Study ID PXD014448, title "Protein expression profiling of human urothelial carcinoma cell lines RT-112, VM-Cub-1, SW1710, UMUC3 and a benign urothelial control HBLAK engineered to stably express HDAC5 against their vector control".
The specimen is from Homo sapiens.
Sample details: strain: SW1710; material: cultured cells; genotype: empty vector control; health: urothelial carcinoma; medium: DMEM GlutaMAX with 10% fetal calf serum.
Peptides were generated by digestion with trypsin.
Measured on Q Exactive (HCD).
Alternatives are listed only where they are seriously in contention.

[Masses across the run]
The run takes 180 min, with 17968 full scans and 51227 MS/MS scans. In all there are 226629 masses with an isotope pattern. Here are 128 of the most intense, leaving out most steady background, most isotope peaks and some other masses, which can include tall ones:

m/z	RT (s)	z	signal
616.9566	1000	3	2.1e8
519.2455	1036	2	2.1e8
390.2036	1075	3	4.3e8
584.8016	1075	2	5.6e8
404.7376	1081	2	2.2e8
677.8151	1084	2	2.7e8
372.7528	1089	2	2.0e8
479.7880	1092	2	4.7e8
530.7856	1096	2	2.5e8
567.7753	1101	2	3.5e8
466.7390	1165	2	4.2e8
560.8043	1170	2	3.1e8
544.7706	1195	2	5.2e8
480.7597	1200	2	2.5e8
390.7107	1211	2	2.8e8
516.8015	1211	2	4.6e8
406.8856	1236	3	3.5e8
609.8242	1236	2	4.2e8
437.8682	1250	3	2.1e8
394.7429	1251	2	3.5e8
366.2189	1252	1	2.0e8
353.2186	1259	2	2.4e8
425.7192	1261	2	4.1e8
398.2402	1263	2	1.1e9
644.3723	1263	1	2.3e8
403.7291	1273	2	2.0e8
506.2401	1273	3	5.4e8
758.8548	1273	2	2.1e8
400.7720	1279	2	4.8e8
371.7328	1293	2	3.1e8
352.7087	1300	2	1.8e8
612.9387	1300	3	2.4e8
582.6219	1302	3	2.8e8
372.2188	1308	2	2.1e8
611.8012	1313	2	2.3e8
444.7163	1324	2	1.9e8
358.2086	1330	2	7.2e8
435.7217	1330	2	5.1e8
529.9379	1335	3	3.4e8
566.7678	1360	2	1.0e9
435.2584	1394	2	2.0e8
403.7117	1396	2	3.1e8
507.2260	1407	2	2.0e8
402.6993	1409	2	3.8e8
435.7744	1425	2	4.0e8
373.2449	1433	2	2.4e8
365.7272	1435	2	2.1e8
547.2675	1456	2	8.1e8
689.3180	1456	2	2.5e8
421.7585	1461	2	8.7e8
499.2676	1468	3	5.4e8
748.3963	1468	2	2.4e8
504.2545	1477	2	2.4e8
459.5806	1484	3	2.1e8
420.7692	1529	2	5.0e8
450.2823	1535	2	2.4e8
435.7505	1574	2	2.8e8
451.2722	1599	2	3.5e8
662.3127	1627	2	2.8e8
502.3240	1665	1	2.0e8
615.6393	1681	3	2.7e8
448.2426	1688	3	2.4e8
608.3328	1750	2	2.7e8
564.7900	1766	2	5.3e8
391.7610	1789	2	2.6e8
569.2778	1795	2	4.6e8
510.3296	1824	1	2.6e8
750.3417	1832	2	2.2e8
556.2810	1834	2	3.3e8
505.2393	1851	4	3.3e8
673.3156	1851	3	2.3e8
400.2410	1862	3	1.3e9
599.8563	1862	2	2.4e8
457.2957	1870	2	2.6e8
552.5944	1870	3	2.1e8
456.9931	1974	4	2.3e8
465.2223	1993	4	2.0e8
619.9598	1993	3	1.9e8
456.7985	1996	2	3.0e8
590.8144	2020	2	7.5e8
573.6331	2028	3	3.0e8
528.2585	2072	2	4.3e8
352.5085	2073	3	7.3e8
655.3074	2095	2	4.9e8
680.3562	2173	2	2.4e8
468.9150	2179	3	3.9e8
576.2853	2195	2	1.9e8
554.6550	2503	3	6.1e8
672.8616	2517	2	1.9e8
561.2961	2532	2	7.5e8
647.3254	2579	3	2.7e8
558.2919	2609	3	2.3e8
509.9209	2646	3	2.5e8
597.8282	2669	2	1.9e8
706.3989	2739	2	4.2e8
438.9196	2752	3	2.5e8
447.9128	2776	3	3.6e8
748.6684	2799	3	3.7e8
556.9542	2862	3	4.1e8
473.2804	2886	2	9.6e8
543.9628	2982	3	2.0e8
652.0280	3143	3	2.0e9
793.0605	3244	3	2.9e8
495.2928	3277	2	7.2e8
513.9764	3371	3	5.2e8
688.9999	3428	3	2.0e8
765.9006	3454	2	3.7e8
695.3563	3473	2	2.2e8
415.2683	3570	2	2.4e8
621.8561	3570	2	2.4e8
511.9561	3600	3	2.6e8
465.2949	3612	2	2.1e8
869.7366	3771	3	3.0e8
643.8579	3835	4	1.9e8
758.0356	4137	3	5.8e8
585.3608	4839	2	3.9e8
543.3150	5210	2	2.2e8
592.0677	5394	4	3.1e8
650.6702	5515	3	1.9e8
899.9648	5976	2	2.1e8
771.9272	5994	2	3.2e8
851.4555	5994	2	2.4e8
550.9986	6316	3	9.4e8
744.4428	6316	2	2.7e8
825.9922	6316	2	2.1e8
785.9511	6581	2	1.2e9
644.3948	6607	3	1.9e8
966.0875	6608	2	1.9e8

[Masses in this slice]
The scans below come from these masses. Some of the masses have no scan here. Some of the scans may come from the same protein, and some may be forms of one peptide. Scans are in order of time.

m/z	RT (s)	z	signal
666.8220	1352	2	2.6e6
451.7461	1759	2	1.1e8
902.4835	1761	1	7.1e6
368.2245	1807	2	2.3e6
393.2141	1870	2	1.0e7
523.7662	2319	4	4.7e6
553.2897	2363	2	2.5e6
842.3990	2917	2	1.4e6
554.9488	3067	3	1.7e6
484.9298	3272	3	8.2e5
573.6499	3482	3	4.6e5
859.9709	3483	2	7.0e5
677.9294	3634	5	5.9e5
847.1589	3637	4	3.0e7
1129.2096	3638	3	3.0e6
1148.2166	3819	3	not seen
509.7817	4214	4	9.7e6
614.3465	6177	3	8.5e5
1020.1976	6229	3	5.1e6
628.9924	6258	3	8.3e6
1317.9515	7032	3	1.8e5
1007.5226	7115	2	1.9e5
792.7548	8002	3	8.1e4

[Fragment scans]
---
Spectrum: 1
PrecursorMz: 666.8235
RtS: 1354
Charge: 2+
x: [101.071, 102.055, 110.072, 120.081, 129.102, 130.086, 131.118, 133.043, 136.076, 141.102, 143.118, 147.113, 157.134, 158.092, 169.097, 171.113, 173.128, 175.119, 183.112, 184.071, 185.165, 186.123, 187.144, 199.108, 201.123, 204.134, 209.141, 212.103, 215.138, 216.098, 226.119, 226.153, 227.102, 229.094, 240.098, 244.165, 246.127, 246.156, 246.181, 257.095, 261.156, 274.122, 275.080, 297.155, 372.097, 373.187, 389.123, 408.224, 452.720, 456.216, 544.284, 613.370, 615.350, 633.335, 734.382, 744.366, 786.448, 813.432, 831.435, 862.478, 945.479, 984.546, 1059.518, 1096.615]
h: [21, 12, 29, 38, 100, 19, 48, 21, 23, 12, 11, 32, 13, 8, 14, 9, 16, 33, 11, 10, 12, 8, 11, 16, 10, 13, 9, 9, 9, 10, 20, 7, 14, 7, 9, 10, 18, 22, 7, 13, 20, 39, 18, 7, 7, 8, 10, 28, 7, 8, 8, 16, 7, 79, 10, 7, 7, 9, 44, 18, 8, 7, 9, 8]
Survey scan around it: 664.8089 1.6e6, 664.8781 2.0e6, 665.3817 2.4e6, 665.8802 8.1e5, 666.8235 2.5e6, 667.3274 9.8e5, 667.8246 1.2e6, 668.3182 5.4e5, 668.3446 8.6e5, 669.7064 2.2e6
Ions assigned: 101.071 (Q immonium); 120.081 (F immonium); 129.102 (y1-H2O); 130.086 (y1-NH3); 133.043 (C(cam) immonium); 147.113 (y1); 186.123 (y2-H2O); 204.134 (y2); 246.127 (a2); 261.156 (y3); 274.122 (b2); 373.187 (int. PQF); 389.123 (int. C(cam)NN); 408.224 (y4); 633.335 (y6); 734.382 (y7); 831.435 (y8); 945.479 (y9); 1059.518 (y10)
Sequence: LC(cam)NNPTPQFGGK
Estimated confidence: firm, 99%

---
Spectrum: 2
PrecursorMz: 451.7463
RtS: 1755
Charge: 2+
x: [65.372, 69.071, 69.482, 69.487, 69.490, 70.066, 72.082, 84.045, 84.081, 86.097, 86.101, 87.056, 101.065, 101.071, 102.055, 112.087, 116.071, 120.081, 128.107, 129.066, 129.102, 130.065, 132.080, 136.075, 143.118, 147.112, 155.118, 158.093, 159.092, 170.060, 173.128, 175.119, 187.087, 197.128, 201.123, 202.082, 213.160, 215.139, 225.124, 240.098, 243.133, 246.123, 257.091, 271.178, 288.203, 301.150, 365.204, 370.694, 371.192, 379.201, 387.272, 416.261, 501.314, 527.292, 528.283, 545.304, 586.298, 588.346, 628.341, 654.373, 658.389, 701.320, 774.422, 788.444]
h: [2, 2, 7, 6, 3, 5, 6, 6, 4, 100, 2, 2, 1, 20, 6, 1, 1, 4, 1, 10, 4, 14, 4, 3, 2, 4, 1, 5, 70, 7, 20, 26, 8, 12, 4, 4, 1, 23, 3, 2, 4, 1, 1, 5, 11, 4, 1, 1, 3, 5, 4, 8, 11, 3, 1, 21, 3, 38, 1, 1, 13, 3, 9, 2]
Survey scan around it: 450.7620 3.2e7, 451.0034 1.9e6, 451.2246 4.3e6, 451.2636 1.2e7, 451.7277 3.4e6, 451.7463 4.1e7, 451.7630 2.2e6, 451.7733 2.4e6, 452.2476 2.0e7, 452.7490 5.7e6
Ions assigned: 72.082 (V immonium); 86.097 (L/I immonium); 87.056 (N immonium); 101.071 (a2); 112.087 (R-NH3 immonium); 129.066 (b2); 158.093 (y1-NH3); 159.092 (W immonium); 175.119 (y1); 202.082 (int. SN); 213.160 (int. VL); 271.178 (y2-NH3); 288.203 (y2); 301.150 (int. SNV); 379.201 (y6-NH3^2); 387.272 (y3); 501.314 (y4); 588.346 (y5); 774.422 (y6)
Sequence: GAWSNVLR
Estimated confidence: firm, 99%

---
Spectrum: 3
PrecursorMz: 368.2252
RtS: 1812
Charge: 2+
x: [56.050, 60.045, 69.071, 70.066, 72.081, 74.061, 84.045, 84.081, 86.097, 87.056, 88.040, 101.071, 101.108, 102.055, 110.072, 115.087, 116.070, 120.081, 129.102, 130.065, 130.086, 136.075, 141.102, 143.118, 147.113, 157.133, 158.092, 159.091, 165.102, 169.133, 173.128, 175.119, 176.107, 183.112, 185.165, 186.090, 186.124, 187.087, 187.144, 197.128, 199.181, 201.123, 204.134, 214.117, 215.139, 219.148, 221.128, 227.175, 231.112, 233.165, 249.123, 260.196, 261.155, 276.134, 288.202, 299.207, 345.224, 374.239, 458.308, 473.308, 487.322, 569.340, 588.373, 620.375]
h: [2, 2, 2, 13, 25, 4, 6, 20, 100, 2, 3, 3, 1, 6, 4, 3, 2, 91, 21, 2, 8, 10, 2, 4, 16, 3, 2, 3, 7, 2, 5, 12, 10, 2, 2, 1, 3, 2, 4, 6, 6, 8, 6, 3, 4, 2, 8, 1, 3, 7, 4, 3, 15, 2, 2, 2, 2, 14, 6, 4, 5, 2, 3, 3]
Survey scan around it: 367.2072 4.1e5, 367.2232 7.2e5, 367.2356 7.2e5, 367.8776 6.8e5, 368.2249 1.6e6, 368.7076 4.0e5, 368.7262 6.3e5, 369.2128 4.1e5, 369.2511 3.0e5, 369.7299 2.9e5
Ions assigned: 74.061 (T immonium); 84.081 (K-NH3 immonium); 86.097 (L/I immonium); 101.108 (K immonium); 120.081 (F immonium); 129.102 (y1-H2O); 130.086 (y1-NH3); 147.113 (y1); 186.124 (y2-H2O); 187.144 (int. TI-CO); 197.128 (int. TI-H2O); 199.181 (int. IL-CO); 204.134 (y2); 215.139 (int. TI); 221.128 (a2); 227.175 (int. IL); 231.112 (b2-H2O); 249.123 (b2); 261.155 (y3); 374.239 (y4); 487.322 (y5); 588.373 (y6)
Sequence: FTILGGK
Estimated confidence: firm, 99%

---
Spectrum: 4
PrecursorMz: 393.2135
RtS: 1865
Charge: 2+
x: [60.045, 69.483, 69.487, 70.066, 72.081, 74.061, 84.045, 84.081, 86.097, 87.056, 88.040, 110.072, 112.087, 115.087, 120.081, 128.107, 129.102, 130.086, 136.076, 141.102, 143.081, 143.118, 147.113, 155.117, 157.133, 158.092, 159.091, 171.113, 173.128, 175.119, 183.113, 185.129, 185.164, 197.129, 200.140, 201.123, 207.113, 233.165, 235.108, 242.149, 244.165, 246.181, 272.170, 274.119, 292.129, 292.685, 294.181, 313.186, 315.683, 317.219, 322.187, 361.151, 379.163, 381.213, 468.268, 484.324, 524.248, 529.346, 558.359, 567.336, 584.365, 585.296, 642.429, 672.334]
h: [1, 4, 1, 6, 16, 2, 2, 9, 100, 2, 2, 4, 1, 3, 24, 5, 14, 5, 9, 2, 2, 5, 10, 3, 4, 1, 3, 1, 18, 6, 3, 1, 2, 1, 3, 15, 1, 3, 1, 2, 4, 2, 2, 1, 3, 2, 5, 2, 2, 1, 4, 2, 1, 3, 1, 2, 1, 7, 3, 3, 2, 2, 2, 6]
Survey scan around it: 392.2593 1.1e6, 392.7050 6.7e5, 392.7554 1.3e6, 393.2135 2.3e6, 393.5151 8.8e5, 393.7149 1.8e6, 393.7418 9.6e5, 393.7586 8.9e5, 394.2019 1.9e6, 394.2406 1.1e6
Ions assigned: 60.045 (S immonium); 84.081 (K-NH3 immonium); 86.097 (L/I immonium); 120.081 (F immonium); 129.102 (y1-H2O); 130.086 (y1-NH3); 147.113 (y1); 173.128 (a2); 183.113 (b2-H2O); 201.123 (b2); 207.113 (int. FS-CO); 235.108 (int. FS); 274.119 (int. SGF-H2O); 292.129 (int. SGF); 294.181 (y2); 379.163 (int. SGFS); 381.213 (y3); 672.334 (y6)
Sequence: LSGFSFK
Estimated confidence: firm, 99%

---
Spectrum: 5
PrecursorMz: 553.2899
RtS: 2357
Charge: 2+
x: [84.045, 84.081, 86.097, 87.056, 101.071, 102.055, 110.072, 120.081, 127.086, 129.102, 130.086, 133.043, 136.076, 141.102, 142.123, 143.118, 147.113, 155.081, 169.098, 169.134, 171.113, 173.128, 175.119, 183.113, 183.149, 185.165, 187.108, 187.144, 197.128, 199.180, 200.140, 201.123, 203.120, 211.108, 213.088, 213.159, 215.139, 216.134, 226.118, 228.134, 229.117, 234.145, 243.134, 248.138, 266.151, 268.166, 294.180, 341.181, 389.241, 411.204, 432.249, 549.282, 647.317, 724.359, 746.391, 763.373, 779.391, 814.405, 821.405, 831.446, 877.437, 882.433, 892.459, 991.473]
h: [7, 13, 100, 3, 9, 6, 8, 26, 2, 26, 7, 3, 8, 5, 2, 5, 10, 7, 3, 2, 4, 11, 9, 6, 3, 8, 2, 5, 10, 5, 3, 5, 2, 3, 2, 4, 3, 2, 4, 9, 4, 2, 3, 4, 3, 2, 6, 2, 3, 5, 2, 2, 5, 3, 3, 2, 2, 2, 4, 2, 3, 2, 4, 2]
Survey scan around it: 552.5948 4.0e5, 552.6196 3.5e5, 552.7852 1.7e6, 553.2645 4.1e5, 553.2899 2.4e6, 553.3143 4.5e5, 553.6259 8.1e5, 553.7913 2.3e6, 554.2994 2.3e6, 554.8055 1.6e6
Ions assigned: 84.045 (E-H2O immonium); 84.081 (K-NH3 immonium); 86.097 (L/I immonium); 87.056 (N immonium); 102.055 (E immonium); 129.102 (y1-H2O); 130.086 (y1-NH3); 147.113 (y1); 200.140 (a2); 211.108 (b2-NH3); 228.134 (b2); 389.241 (y3); 647.317 (y5); 746.391 (y6); 877.437 (y7); 991.473 (y8)
Sequence: INMVEELEK at M+1
Estimated confidence: fair, 80%

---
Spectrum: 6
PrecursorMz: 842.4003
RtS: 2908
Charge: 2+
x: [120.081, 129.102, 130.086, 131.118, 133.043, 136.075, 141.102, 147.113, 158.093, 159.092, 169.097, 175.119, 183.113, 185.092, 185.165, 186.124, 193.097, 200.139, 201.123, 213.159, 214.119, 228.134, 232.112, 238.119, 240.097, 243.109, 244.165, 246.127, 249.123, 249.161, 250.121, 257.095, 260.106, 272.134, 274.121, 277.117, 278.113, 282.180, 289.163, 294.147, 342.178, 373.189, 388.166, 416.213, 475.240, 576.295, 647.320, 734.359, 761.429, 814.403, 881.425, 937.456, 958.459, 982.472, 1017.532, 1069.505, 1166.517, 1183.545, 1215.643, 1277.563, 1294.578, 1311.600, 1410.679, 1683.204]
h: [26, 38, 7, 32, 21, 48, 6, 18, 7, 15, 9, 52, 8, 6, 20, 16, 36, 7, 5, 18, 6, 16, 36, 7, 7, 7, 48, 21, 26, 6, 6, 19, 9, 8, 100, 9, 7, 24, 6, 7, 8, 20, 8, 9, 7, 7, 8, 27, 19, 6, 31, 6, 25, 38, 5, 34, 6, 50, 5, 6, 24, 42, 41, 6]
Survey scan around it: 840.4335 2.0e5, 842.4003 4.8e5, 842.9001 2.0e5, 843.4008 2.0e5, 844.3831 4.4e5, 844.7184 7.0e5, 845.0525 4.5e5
Ions assigned: 120.081 (F immonium); 133.043 (C(cam) immonium); 158.093 (y1-NH3); 159.092 (W immonium); 175.119 (y1); 200.139 (int. VQ-CO); 228.134 (int. VQ); 232.112 (int. C(cam)V-CO); 243.109 (int. QN); 246.127 (a2); 249.123 (int. TF); 260.106 (int. C(cam)V); 272.134 (y2-NH3); 274.121 (b2); 289.163 (y2); 342.178 (int. VQN); 373.189 (b3); 388.166 (int. C(cam)VQ); 475.240 (y3); 576.295 (y4); 647.320 (y5); 734.359 (y6); 881.425 (y7); 982.472 (y8); 1069.505 (y9); 1166.517 (y10-NH3); 1183.545 (y10); 1294.578 (y11-NH3); 1311.600 (y11); 1410.679 (y12)
Sequence: IC(cam)VQNSTFSATWNR
Estimated confidence: firm, 99%

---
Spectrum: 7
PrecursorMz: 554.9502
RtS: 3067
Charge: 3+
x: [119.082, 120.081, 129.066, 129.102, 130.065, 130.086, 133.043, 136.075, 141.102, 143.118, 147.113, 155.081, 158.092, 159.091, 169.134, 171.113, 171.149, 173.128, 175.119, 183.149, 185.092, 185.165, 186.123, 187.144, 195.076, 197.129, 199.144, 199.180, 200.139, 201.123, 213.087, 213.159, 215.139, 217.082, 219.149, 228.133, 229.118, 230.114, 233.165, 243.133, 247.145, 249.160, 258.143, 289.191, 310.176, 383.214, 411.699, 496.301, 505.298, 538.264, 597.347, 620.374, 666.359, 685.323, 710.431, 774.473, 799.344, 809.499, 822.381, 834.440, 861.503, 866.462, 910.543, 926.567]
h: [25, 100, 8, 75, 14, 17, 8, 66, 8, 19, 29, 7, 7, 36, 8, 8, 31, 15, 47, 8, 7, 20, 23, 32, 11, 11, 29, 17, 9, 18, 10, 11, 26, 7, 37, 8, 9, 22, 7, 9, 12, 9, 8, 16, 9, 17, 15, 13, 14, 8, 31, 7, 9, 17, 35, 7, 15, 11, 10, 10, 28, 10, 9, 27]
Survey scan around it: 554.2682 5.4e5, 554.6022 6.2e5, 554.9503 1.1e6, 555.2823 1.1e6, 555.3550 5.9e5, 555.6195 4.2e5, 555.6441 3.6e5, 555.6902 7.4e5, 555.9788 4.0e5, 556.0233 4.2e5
Ions assigned: 120.081 (F immonium); 133.043 (C(cam) immonium); 158.092 (y1-NH3); 175.119 (y1); 213.087 (b2-NH3); 230.114 (b2); 383.214 (y3); 496.301 (y4); 597.347 (y5); 710.431 (y6); 809.499 (y7); 910.543 (y8)
Sequence: TQFDTC(cam)TVLTIAHR
Estimated confidence: firm, 99%

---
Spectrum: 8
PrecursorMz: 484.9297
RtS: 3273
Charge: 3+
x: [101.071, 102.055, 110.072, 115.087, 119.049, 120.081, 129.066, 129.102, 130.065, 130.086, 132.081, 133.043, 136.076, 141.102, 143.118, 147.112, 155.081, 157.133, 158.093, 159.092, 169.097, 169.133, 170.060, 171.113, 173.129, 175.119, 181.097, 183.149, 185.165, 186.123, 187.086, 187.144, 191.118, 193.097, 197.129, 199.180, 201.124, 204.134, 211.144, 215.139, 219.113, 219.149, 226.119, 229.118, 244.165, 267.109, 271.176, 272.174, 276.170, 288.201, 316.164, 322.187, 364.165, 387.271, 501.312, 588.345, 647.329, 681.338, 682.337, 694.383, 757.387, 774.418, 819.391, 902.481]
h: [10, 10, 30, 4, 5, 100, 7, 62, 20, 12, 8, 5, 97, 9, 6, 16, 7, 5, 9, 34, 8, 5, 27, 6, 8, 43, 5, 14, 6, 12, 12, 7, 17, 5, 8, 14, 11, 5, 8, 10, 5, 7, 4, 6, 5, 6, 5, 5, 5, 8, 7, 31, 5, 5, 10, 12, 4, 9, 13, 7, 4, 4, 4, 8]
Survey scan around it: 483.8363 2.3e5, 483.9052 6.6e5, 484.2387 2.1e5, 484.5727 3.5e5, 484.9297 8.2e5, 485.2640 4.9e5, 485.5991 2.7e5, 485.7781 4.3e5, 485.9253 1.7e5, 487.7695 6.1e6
Against scan 2, the neutral mass is about 550.29 Da heavier. Recurring here: scan 2's y1, y2, y3, y4, y5 and y6.
Ions assigned: 101.071 (a1); 120.081 (F immonium); 129.066 (b1); 158.093 (y1-NH3); 159.092 (W immonium); 175.119 (y1); 271.176 (y2-NH3); 288.201 (y2); 387.271 (y3); 501.312 (y4); 588.345 (y5); 757.387 (y6-NH3); 774.418 (y6); 902.481 (y8)
Sequence: (cam)-AFFKGAWSNVLR
Estimated confidence: tentative, 55%
Runners-up: AFFK(cam)GAWSNVLR [speculative, 10%]

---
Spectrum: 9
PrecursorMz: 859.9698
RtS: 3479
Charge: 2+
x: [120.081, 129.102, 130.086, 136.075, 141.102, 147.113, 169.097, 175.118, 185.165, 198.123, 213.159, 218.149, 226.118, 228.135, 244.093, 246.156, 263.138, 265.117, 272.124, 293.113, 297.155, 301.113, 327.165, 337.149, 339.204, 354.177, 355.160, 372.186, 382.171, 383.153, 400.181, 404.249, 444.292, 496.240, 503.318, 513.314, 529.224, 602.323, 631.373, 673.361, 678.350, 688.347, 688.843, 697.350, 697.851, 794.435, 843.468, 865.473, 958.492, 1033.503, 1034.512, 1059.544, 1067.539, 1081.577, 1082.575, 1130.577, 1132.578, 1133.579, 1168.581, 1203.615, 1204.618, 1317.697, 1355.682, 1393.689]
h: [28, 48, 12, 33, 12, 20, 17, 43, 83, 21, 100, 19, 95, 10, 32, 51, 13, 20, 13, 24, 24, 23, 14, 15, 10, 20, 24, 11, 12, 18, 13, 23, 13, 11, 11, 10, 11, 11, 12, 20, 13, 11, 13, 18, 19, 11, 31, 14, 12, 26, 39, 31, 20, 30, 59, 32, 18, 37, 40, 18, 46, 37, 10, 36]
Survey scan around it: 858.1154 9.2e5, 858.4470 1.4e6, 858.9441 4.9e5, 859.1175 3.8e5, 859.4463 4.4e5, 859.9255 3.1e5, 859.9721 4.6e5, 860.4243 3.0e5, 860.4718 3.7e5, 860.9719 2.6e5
Ions assigned: 129.102 (y1-H2O); 130.086 (y1-NH3); 136.075 (Y immonium); 147.113 (y1); 185.165 (a2); 213.159 (b2); 218.149 (y2); 327.165 (int. PQT); 339.204 (int. LPQ); 404.249 (y4); 503.318 (y5); 529.224 (int. PQTSD); 631.373 (y6); 688.347 (y13-H2O^2); 688.843 (y13-NH3^2); 697.350 (y13^2); 697.851 (y13^2 M+1); 794.435 (y7); 865.473 (y8); 1067.539 (y10); 1168.581 (y11); 1393.689 (y13)
Sequence: VILPQTSDAYQVSVAK
Estimated confidence: firm, 99%

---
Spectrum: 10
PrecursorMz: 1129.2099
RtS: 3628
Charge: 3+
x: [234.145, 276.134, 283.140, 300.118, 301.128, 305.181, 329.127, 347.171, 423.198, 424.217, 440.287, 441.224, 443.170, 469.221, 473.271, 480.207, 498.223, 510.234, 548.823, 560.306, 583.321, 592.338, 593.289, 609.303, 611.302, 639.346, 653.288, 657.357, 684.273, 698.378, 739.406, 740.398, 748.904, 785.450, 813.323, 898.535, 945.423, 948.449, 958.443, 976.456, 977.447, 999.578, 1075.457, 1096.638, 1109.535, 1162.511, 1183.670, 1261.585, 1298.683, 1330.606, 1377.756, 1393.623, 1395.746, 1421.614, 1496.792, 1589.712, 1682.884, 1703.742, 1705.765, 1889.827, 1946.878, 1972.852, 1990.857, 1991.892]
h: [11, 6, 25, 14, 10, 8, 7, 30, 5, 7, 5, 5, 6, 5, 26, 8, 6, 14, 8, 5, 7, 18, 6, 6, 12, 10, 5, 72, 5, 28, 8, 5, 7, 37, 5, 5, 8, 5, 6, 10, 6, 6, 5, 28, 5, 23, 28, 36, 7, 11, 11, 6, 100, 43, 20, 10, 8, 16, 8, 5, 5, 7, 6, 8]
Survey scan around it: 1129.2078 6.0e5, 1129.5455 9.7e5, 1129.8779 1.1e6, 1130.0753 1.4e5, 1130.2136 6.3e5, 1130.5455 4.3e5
Ions assigned: 234.145 (y2); 276.134 (int. FQ); 283.140 (int. PAN); 300.118 (int. PDS); 301.128 (int. NW); 305.181 (y3); 329.127 (int. C(cam)PA); 347.171 (b3); 423.198 (int. HGEV); 424.217 (int. PSPAA); 440.287 (int. PTIK); 443.170 (int. C(cam)PAN); 469.221 (int. PANW); 473.271 (y5); 510.234 (b4); 548.823 (y11^2); 560.306 (y6); 592.338 (y12^2); 609.303 (b5); 611.302 (int. PDSPTI); 639.346 (y7-H2O); 657.357 (y7); 698.378 (y14^2); 740.398 (y15-NH3^2); 748.904 (y15^2); 785.450 (y8); 898.535 (y9); 945.423 (b16^2); 958.443 (b8-H2O); 976.456 (b8); 999.578 (y10); 1096.638 (y11); 1162.511 (b10); 1183.670 (y12); 1261.585 (b11); 1298.683 (y13); 1393.623 (a12); 1395.746 (y14); 1421.614 (b12); 1496.792 (y15); 1589.712 (b14); 1682.884 (y16); 1703.742 (b15); 1889.827 (b16); 1972.852 (b17-H2O); 1990.857 (b17)
Sequence: AFQYVETHGEVC(cam)PANWTPDSPTIKPSPAASK
Estimated confidence: firm, 99%

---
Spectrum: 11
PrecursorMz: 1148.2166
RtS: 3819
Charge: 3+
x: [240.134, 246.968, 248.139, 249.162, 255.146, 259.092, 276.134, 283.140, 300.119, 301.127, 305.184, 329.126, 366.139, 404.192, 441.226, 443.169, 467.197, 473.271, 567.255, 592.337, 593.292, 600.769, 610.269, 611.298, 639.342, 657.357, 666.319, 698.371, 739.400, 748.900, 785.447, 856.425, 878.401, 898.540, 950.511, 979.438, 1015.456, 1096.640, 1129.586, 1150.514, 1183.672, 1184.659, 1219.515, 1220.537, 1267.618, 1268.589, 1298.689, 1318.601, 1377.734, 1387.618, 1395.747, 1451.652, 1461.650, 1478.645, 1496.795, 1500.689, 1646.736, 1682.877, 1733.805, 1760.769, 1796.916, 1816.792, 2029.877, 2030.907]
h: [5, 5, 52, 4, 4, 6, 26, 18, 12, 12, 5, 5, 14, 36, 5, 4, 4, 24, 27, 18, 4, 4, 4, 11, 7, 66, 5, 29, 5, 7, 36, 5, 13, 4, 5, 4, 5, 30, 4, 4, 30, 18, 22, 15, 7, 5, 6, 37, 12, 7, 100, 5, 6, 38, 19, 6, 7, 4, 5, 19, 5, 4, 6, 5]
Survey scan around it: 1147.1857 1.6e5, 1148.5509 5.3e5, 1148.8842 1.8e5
Against scan 10, the neutral mass is about 57.02 Da heavier. Shared peaks include that scan's y12, y12^2, y13, y14, y14^2, y15, y15^2 and y16. Shifted by that mass: scan 10's b3 to 404.192, b4 to 567.255, b5 to 666.319, b10 to 1219.515, b11 to 1318.601.
Ions assigned: 240.134 (int. PAA); 248.139 (a2); 276.134 (b2); 283.140 (int. PAN); 300.119 (int. PDS); 301.127 (int. NW); 305.184 (y3); 329.126 (int. C(cam)PA); 404.192 (b3); 443.169 (int. C(cam)PAN); 473.271 (y5); 567.255 (b4); 592.337 (y12^2); 610.269 (b10^2); 611.298 (int. PDSPTI); 639.342 (y7-H2O); 657.357 (y7); 666.319 (b5); 698.371 (y14^2); 748.900 (y15^2); 785.447 (y8); 878.401 (b7-H2O); 898.540 (y9); 1015.456 (b8-H2O); 1096.640 (y11); 1183.672 (y12); 1219.515 (b10); 1298.689 (y13); 1318.601 (b11); 1377.734 (y14-H2O); 1395.747 (y14); 1478.645 (b12); 1496.795 (y15); 1646.736 (b14); 1682.877 (y16); 1760.769 (b15); 1796.916 (y17); 2029.877 (b17-H2O)
Sequence: (cam)-AFQYVETHGEVC(cam)PANWTPDSPTIKPSPAASK
Estimated confidence: fair, 65%

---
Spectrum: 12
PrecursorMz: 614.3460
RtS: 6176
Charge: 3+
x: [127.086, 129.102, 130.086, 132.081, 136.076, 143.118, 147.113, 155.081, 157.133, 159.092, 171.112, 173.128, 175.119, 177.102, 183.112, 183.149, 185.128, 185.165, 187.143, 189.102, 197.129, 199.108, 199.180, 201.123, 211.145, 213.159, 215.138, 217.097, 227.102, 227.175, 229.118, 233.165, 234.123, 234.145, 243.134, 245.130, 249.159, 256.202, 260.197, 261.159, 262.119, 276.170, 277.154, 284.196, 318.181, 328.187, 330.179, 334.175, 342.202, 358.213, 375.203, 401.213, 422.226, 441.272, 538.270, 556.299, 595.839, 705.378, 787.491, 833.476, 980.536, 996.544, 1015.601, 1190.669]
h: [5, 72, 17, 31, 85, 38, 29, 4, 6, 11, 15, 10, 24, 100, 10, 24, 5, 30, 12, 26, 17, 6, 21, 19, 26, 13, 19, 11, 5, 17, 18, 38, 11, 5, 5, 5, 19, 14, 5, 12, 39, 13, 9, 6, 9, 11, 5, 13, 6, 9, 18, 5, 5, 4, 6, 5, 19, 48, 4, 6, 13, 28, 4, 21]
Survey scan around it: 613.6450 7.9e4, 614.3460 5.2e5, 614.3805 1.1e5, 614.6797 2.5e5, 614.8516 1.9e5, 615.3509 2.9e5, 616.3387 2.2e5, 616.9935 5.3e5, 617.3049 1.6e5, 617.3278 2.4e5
Ions assigned: 129.102 (y1-H2O); 130.086 (y1-NH3); 136.076 (Y immonium); 147.113 (y1); 159.092 (y3-H2O^2); 177.102 (a1); 234.123 (a2); 234.145 (y2); 262.119 (b2); 334.175 (int. GLY); 358.213 (int. PLF); 375.203 (b3); 422.226 (y4); 538.270 (b4); 595.839 (y11^2); 705.378 (y7); 833.476 (y8); 980.536 (y9); 1190.669 (y11)
Sequence: (cam)-FGLYLPLFKPSVSTSK
Estimated confidence: fair, 70%

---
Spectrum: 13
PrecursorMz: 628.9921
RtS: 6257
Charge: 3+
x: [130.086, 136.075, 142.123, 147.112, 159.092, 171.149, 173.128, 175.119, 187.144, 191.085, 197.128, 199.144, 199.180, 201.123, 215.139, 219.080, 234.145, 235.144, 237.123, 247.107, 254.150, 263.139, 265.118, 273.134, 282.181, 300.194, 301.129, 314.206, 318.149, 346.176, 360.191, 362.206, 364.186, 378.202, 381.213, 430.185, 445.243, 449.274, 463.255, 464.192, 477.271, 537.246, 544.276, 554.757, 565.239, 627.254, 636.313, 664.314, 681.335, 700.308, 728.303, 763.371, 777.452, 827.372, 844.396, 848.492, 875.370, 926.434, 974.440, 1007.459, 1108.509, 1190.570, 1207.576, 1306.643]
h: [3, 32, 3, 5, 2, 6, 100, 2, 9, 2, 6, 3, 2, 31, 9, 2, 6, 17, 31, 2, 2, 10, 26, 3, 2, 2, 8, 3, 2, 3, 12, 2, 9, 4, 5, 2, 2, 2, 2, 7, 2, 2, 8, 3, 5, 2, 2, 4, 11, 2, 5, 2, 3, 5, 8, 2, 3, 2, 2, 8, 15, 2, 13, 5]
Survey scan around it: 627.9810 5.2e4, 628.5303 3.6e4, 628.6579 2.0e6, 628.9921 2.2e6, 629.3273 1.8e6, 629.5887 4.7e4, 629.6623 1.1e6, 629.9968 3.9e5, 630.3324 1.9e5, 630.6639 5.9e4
Ions assigned: 130.086 (y1-NH3); 136.075 (Y immonium); 147.112 (y1); 171.149 (int. VV-CO); 173.128 (a2); 187.144 (int. IT-CO); 197.128 (int. IT-H2O); 199.144 (int. VV); 201.123 (b2); 215.139 (int. IT); 234.145 (y2); 235.144 (int. YV-CO); 237.123 (int. TY-CO); 247.107 (int. TY-H2O); 263.139 (int. YV); 265.118 (int. TY); 273.134 (int. YH-CO); 282.181 (int. VVT-H2O); 300.194 (int. VVT); 301.129 (int. YH); 314.206 (b3); 360.191 (int. ITY-H2O); 362.206 (int. YVV); 364.186 (y3-NH3); 378.202 (int. ITY); 381.213 (y3); 463.255 (int. TYVV); 464.192 (int. YYH); 477.271 (int. ITYV); 544.276 (y4); 554.757 (y8^2); 565.239 (int. TYYH); 627.254 (int. YYHY); 664.314 (y5-NH3); 681.335 (y5); 827.372 (y6-NH3); 844.396 (y6); 1007.459 (y7); 1108.509 (y8); 1207.576 (y9); 1306.643 (y10)
Sequence: SIITYVVTYYHYFSK at M+1
Estimated confidence: good, 90%

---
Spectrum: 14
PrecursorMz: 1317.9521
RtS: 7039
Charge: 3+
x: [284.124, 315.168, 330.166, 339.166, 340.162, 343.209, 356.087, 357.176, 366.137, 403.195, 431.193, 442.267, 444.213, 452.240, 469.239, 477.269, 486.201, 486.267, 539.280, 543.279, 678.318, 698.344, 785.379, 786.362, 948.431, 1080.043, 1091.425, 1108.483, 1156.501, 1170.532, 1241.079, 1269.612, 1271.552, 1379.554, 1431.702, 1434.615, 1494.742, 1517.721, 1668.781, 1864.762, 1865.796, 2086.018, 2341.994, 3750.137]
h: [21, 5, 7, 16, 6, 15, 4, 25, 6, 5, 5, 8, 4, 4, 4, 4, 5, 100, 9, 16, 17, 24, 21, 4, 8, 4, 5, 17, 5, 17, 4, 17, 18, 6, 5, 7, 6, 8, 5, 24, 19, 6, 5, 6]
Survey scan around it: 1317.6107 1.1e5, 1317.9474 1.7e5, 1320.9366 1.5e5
Ions assigned: 284.124 (int. PDA); 315.168 (y3-NH3); 330.166 (int. TLD); 339.166 (b3-H2O); 340.162 (int. PGNA); 357.176 (b3); 431.193 (int. PDAF); 469.239 (y5-NH3); 477.269 (int. VYTL); 486.267 (y5); 539.280 (b5-H2O); 678.318 (int. PHESQV); 698.344 (y7); 785.379 (y8); 948.431 (y9); 1091.425 (y10-NH3); 1108.483 (y10); 1271.552 (y11); 1434.615 (y12); 1494.742 (b13); 1864.762 (y16); 2086.018 (b18)
Sequence: EINISFIPHESQVYTLDVPDAFYYC(cam)YSPDPGNAK at M+2
Estimated confidence: good, 90%

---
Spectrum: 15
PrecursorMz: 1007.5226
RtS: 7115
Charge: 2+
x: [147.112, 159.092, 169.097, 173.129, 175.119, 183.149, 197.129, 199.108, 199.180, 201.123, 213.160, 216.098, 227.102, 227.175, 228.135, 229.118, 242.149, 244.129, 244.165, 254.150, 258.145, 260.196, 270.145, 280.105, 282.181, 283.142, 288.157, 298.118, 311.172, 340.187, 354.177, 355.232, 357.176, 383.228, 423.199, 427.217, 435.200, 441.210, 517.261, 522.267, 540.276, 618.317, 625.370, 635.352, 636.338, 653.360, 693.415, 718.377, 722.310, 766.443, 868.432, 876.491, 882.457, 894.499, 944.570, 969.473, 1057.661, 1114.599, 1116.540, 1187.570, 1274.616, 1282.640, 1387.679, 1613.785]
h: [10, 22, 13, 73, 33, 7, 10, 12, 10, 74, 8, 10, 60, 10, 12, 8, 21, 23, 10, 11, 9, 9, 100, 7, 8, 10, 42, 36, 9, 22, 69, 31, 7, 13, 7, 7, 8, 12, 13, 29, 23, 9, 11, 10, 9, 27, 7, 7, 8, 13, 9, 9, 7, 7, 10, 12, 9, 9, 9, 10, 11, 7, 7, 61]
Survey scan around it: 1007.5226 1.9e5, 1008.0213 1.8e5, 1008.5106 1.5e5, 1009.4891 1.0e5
Ions assigned: 147.112 (y1); 173.129 (a2); 201.123 (b2); 270.145 (b3-H2O); 288.157 (b3); 340.187 (int. IPE); 383.228 (b4-H2O); 427.217 (int. SIPE); 868.432 (y7); 969.473 (y8); 1116.540 (y9); 1187.570 (y10); 1274.616 (y11); 1387.679 (y12); 1613.785 (y14)
Sequence: SISIPELSAFTLC(cam)FEATK
Estimated confidence: good, 90%

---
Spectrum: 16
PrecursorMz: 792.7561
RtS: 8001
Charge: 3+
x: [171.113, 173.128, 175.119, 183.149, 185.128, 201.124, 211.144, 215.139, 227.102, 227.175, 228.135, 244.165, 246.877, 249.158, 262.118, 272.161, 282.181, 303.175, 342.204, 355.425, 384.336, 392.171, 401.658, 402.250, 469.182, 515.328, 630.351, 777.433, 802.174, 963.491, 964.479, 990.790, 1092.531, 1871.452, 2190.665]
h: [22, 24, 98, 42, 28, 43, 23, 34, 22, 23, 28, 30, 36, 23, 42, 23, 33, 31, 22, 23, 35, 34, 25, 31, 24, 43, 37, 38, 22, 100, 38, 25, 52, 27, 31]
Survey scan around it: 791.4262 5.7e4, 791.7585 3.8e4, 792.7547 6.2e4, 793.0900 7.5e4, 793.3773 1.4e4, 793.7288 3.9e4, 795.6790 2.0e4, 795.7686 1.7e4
Ions assigned: 175.119 (y1); 262.118 (b2); 282.181 (int. PLA); 303.175 (y2); 342.204 (int. LLD); 402.250 (y3); 515.328 (y4); 630.351 (y5); 777.433 (y6); 963.491 (y8); 1092.531 (y9)
Sequence: FNPLALLLDSSLEGEFDLVQR
Estimated confidence: good, 90%

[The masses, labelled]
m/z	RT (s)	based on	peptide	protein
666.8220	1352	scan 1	LC(cam)NNPTPQFGGK	THBS1
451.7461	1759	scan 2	GAWSNVLR	SLC25A5 (or a close relative)
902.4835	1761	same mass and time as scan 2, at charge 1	GAWSNVLR	SLC25A5 (or a close relative)
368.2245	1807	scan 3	FTILGGK	YME1L1
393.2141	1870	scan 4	LSGFSFK	MARCKS
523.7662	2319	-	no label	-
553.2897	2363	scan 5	INMVEELEK at M+1 (uncertain)	KARS1, if the peptide is right
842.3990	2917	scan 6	IC(cam)VQNSTFSATWNR	MRPL37
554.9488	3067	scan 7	TQFDTC(cam)TVLTIAHR	ABCC3
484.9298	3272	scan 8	(cam)-AFFKGAWSNVLR (uncertain)	SLC25A5 (or a close relative), if the peptide is right
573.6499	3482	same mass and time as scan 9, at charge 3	VILPQTSDAYQVSVAK	ADGRG6
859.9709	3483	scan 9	VILPQTSDAYQVSVAK	ADGRG6
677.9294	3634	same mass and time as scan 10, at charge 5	AFQYVETHGEVC(cam)PANWTPDSPTIKPSPAASK	PRDX3
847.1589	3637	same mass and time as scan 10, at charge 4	AFQYVETHGEVC(cam)PANWTPDSPTIKPSPAASK	PRDX3
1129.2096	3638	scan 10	AFQYVETHGEVC(cam)PANWTPDSPTIKPSPAASK	PRDX3
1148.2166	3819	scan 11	(cam)-AFQYVETHGEVC(cam)PANWTPDSPTIKPSPAASK (uncertain)	PRDX3, if the peptide is right
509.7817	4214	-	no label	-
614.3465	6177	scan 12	(cam)-FGLYLPLFKPSVSTSK (uncertain)	SLC25A13, if the peptide is right
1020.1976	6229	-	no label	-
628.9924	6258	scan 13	SIITYVVTYYHYFSK at M+1	SPTBN1
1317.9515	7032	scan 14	EINISFIPHESQVYTLDVPDAFYYC(cam)YSPDPGNAK at M+2	STXBP3
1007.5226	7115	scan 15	SISIPELSAFTLC(cam)FEATK	ADGRG6
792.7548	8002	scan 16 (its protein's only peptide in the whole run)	FNPLALLLDSSLEGEFDLVQR	TP53BP2 (rests on one peptide)

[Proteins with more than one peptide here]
- Scans 9 and 15: 2 peptides of Adhesion G-protein coupled receptor G6 (ADGRG6, Q86SQ4). These scans cover residues 158-191 of its 1221 residues.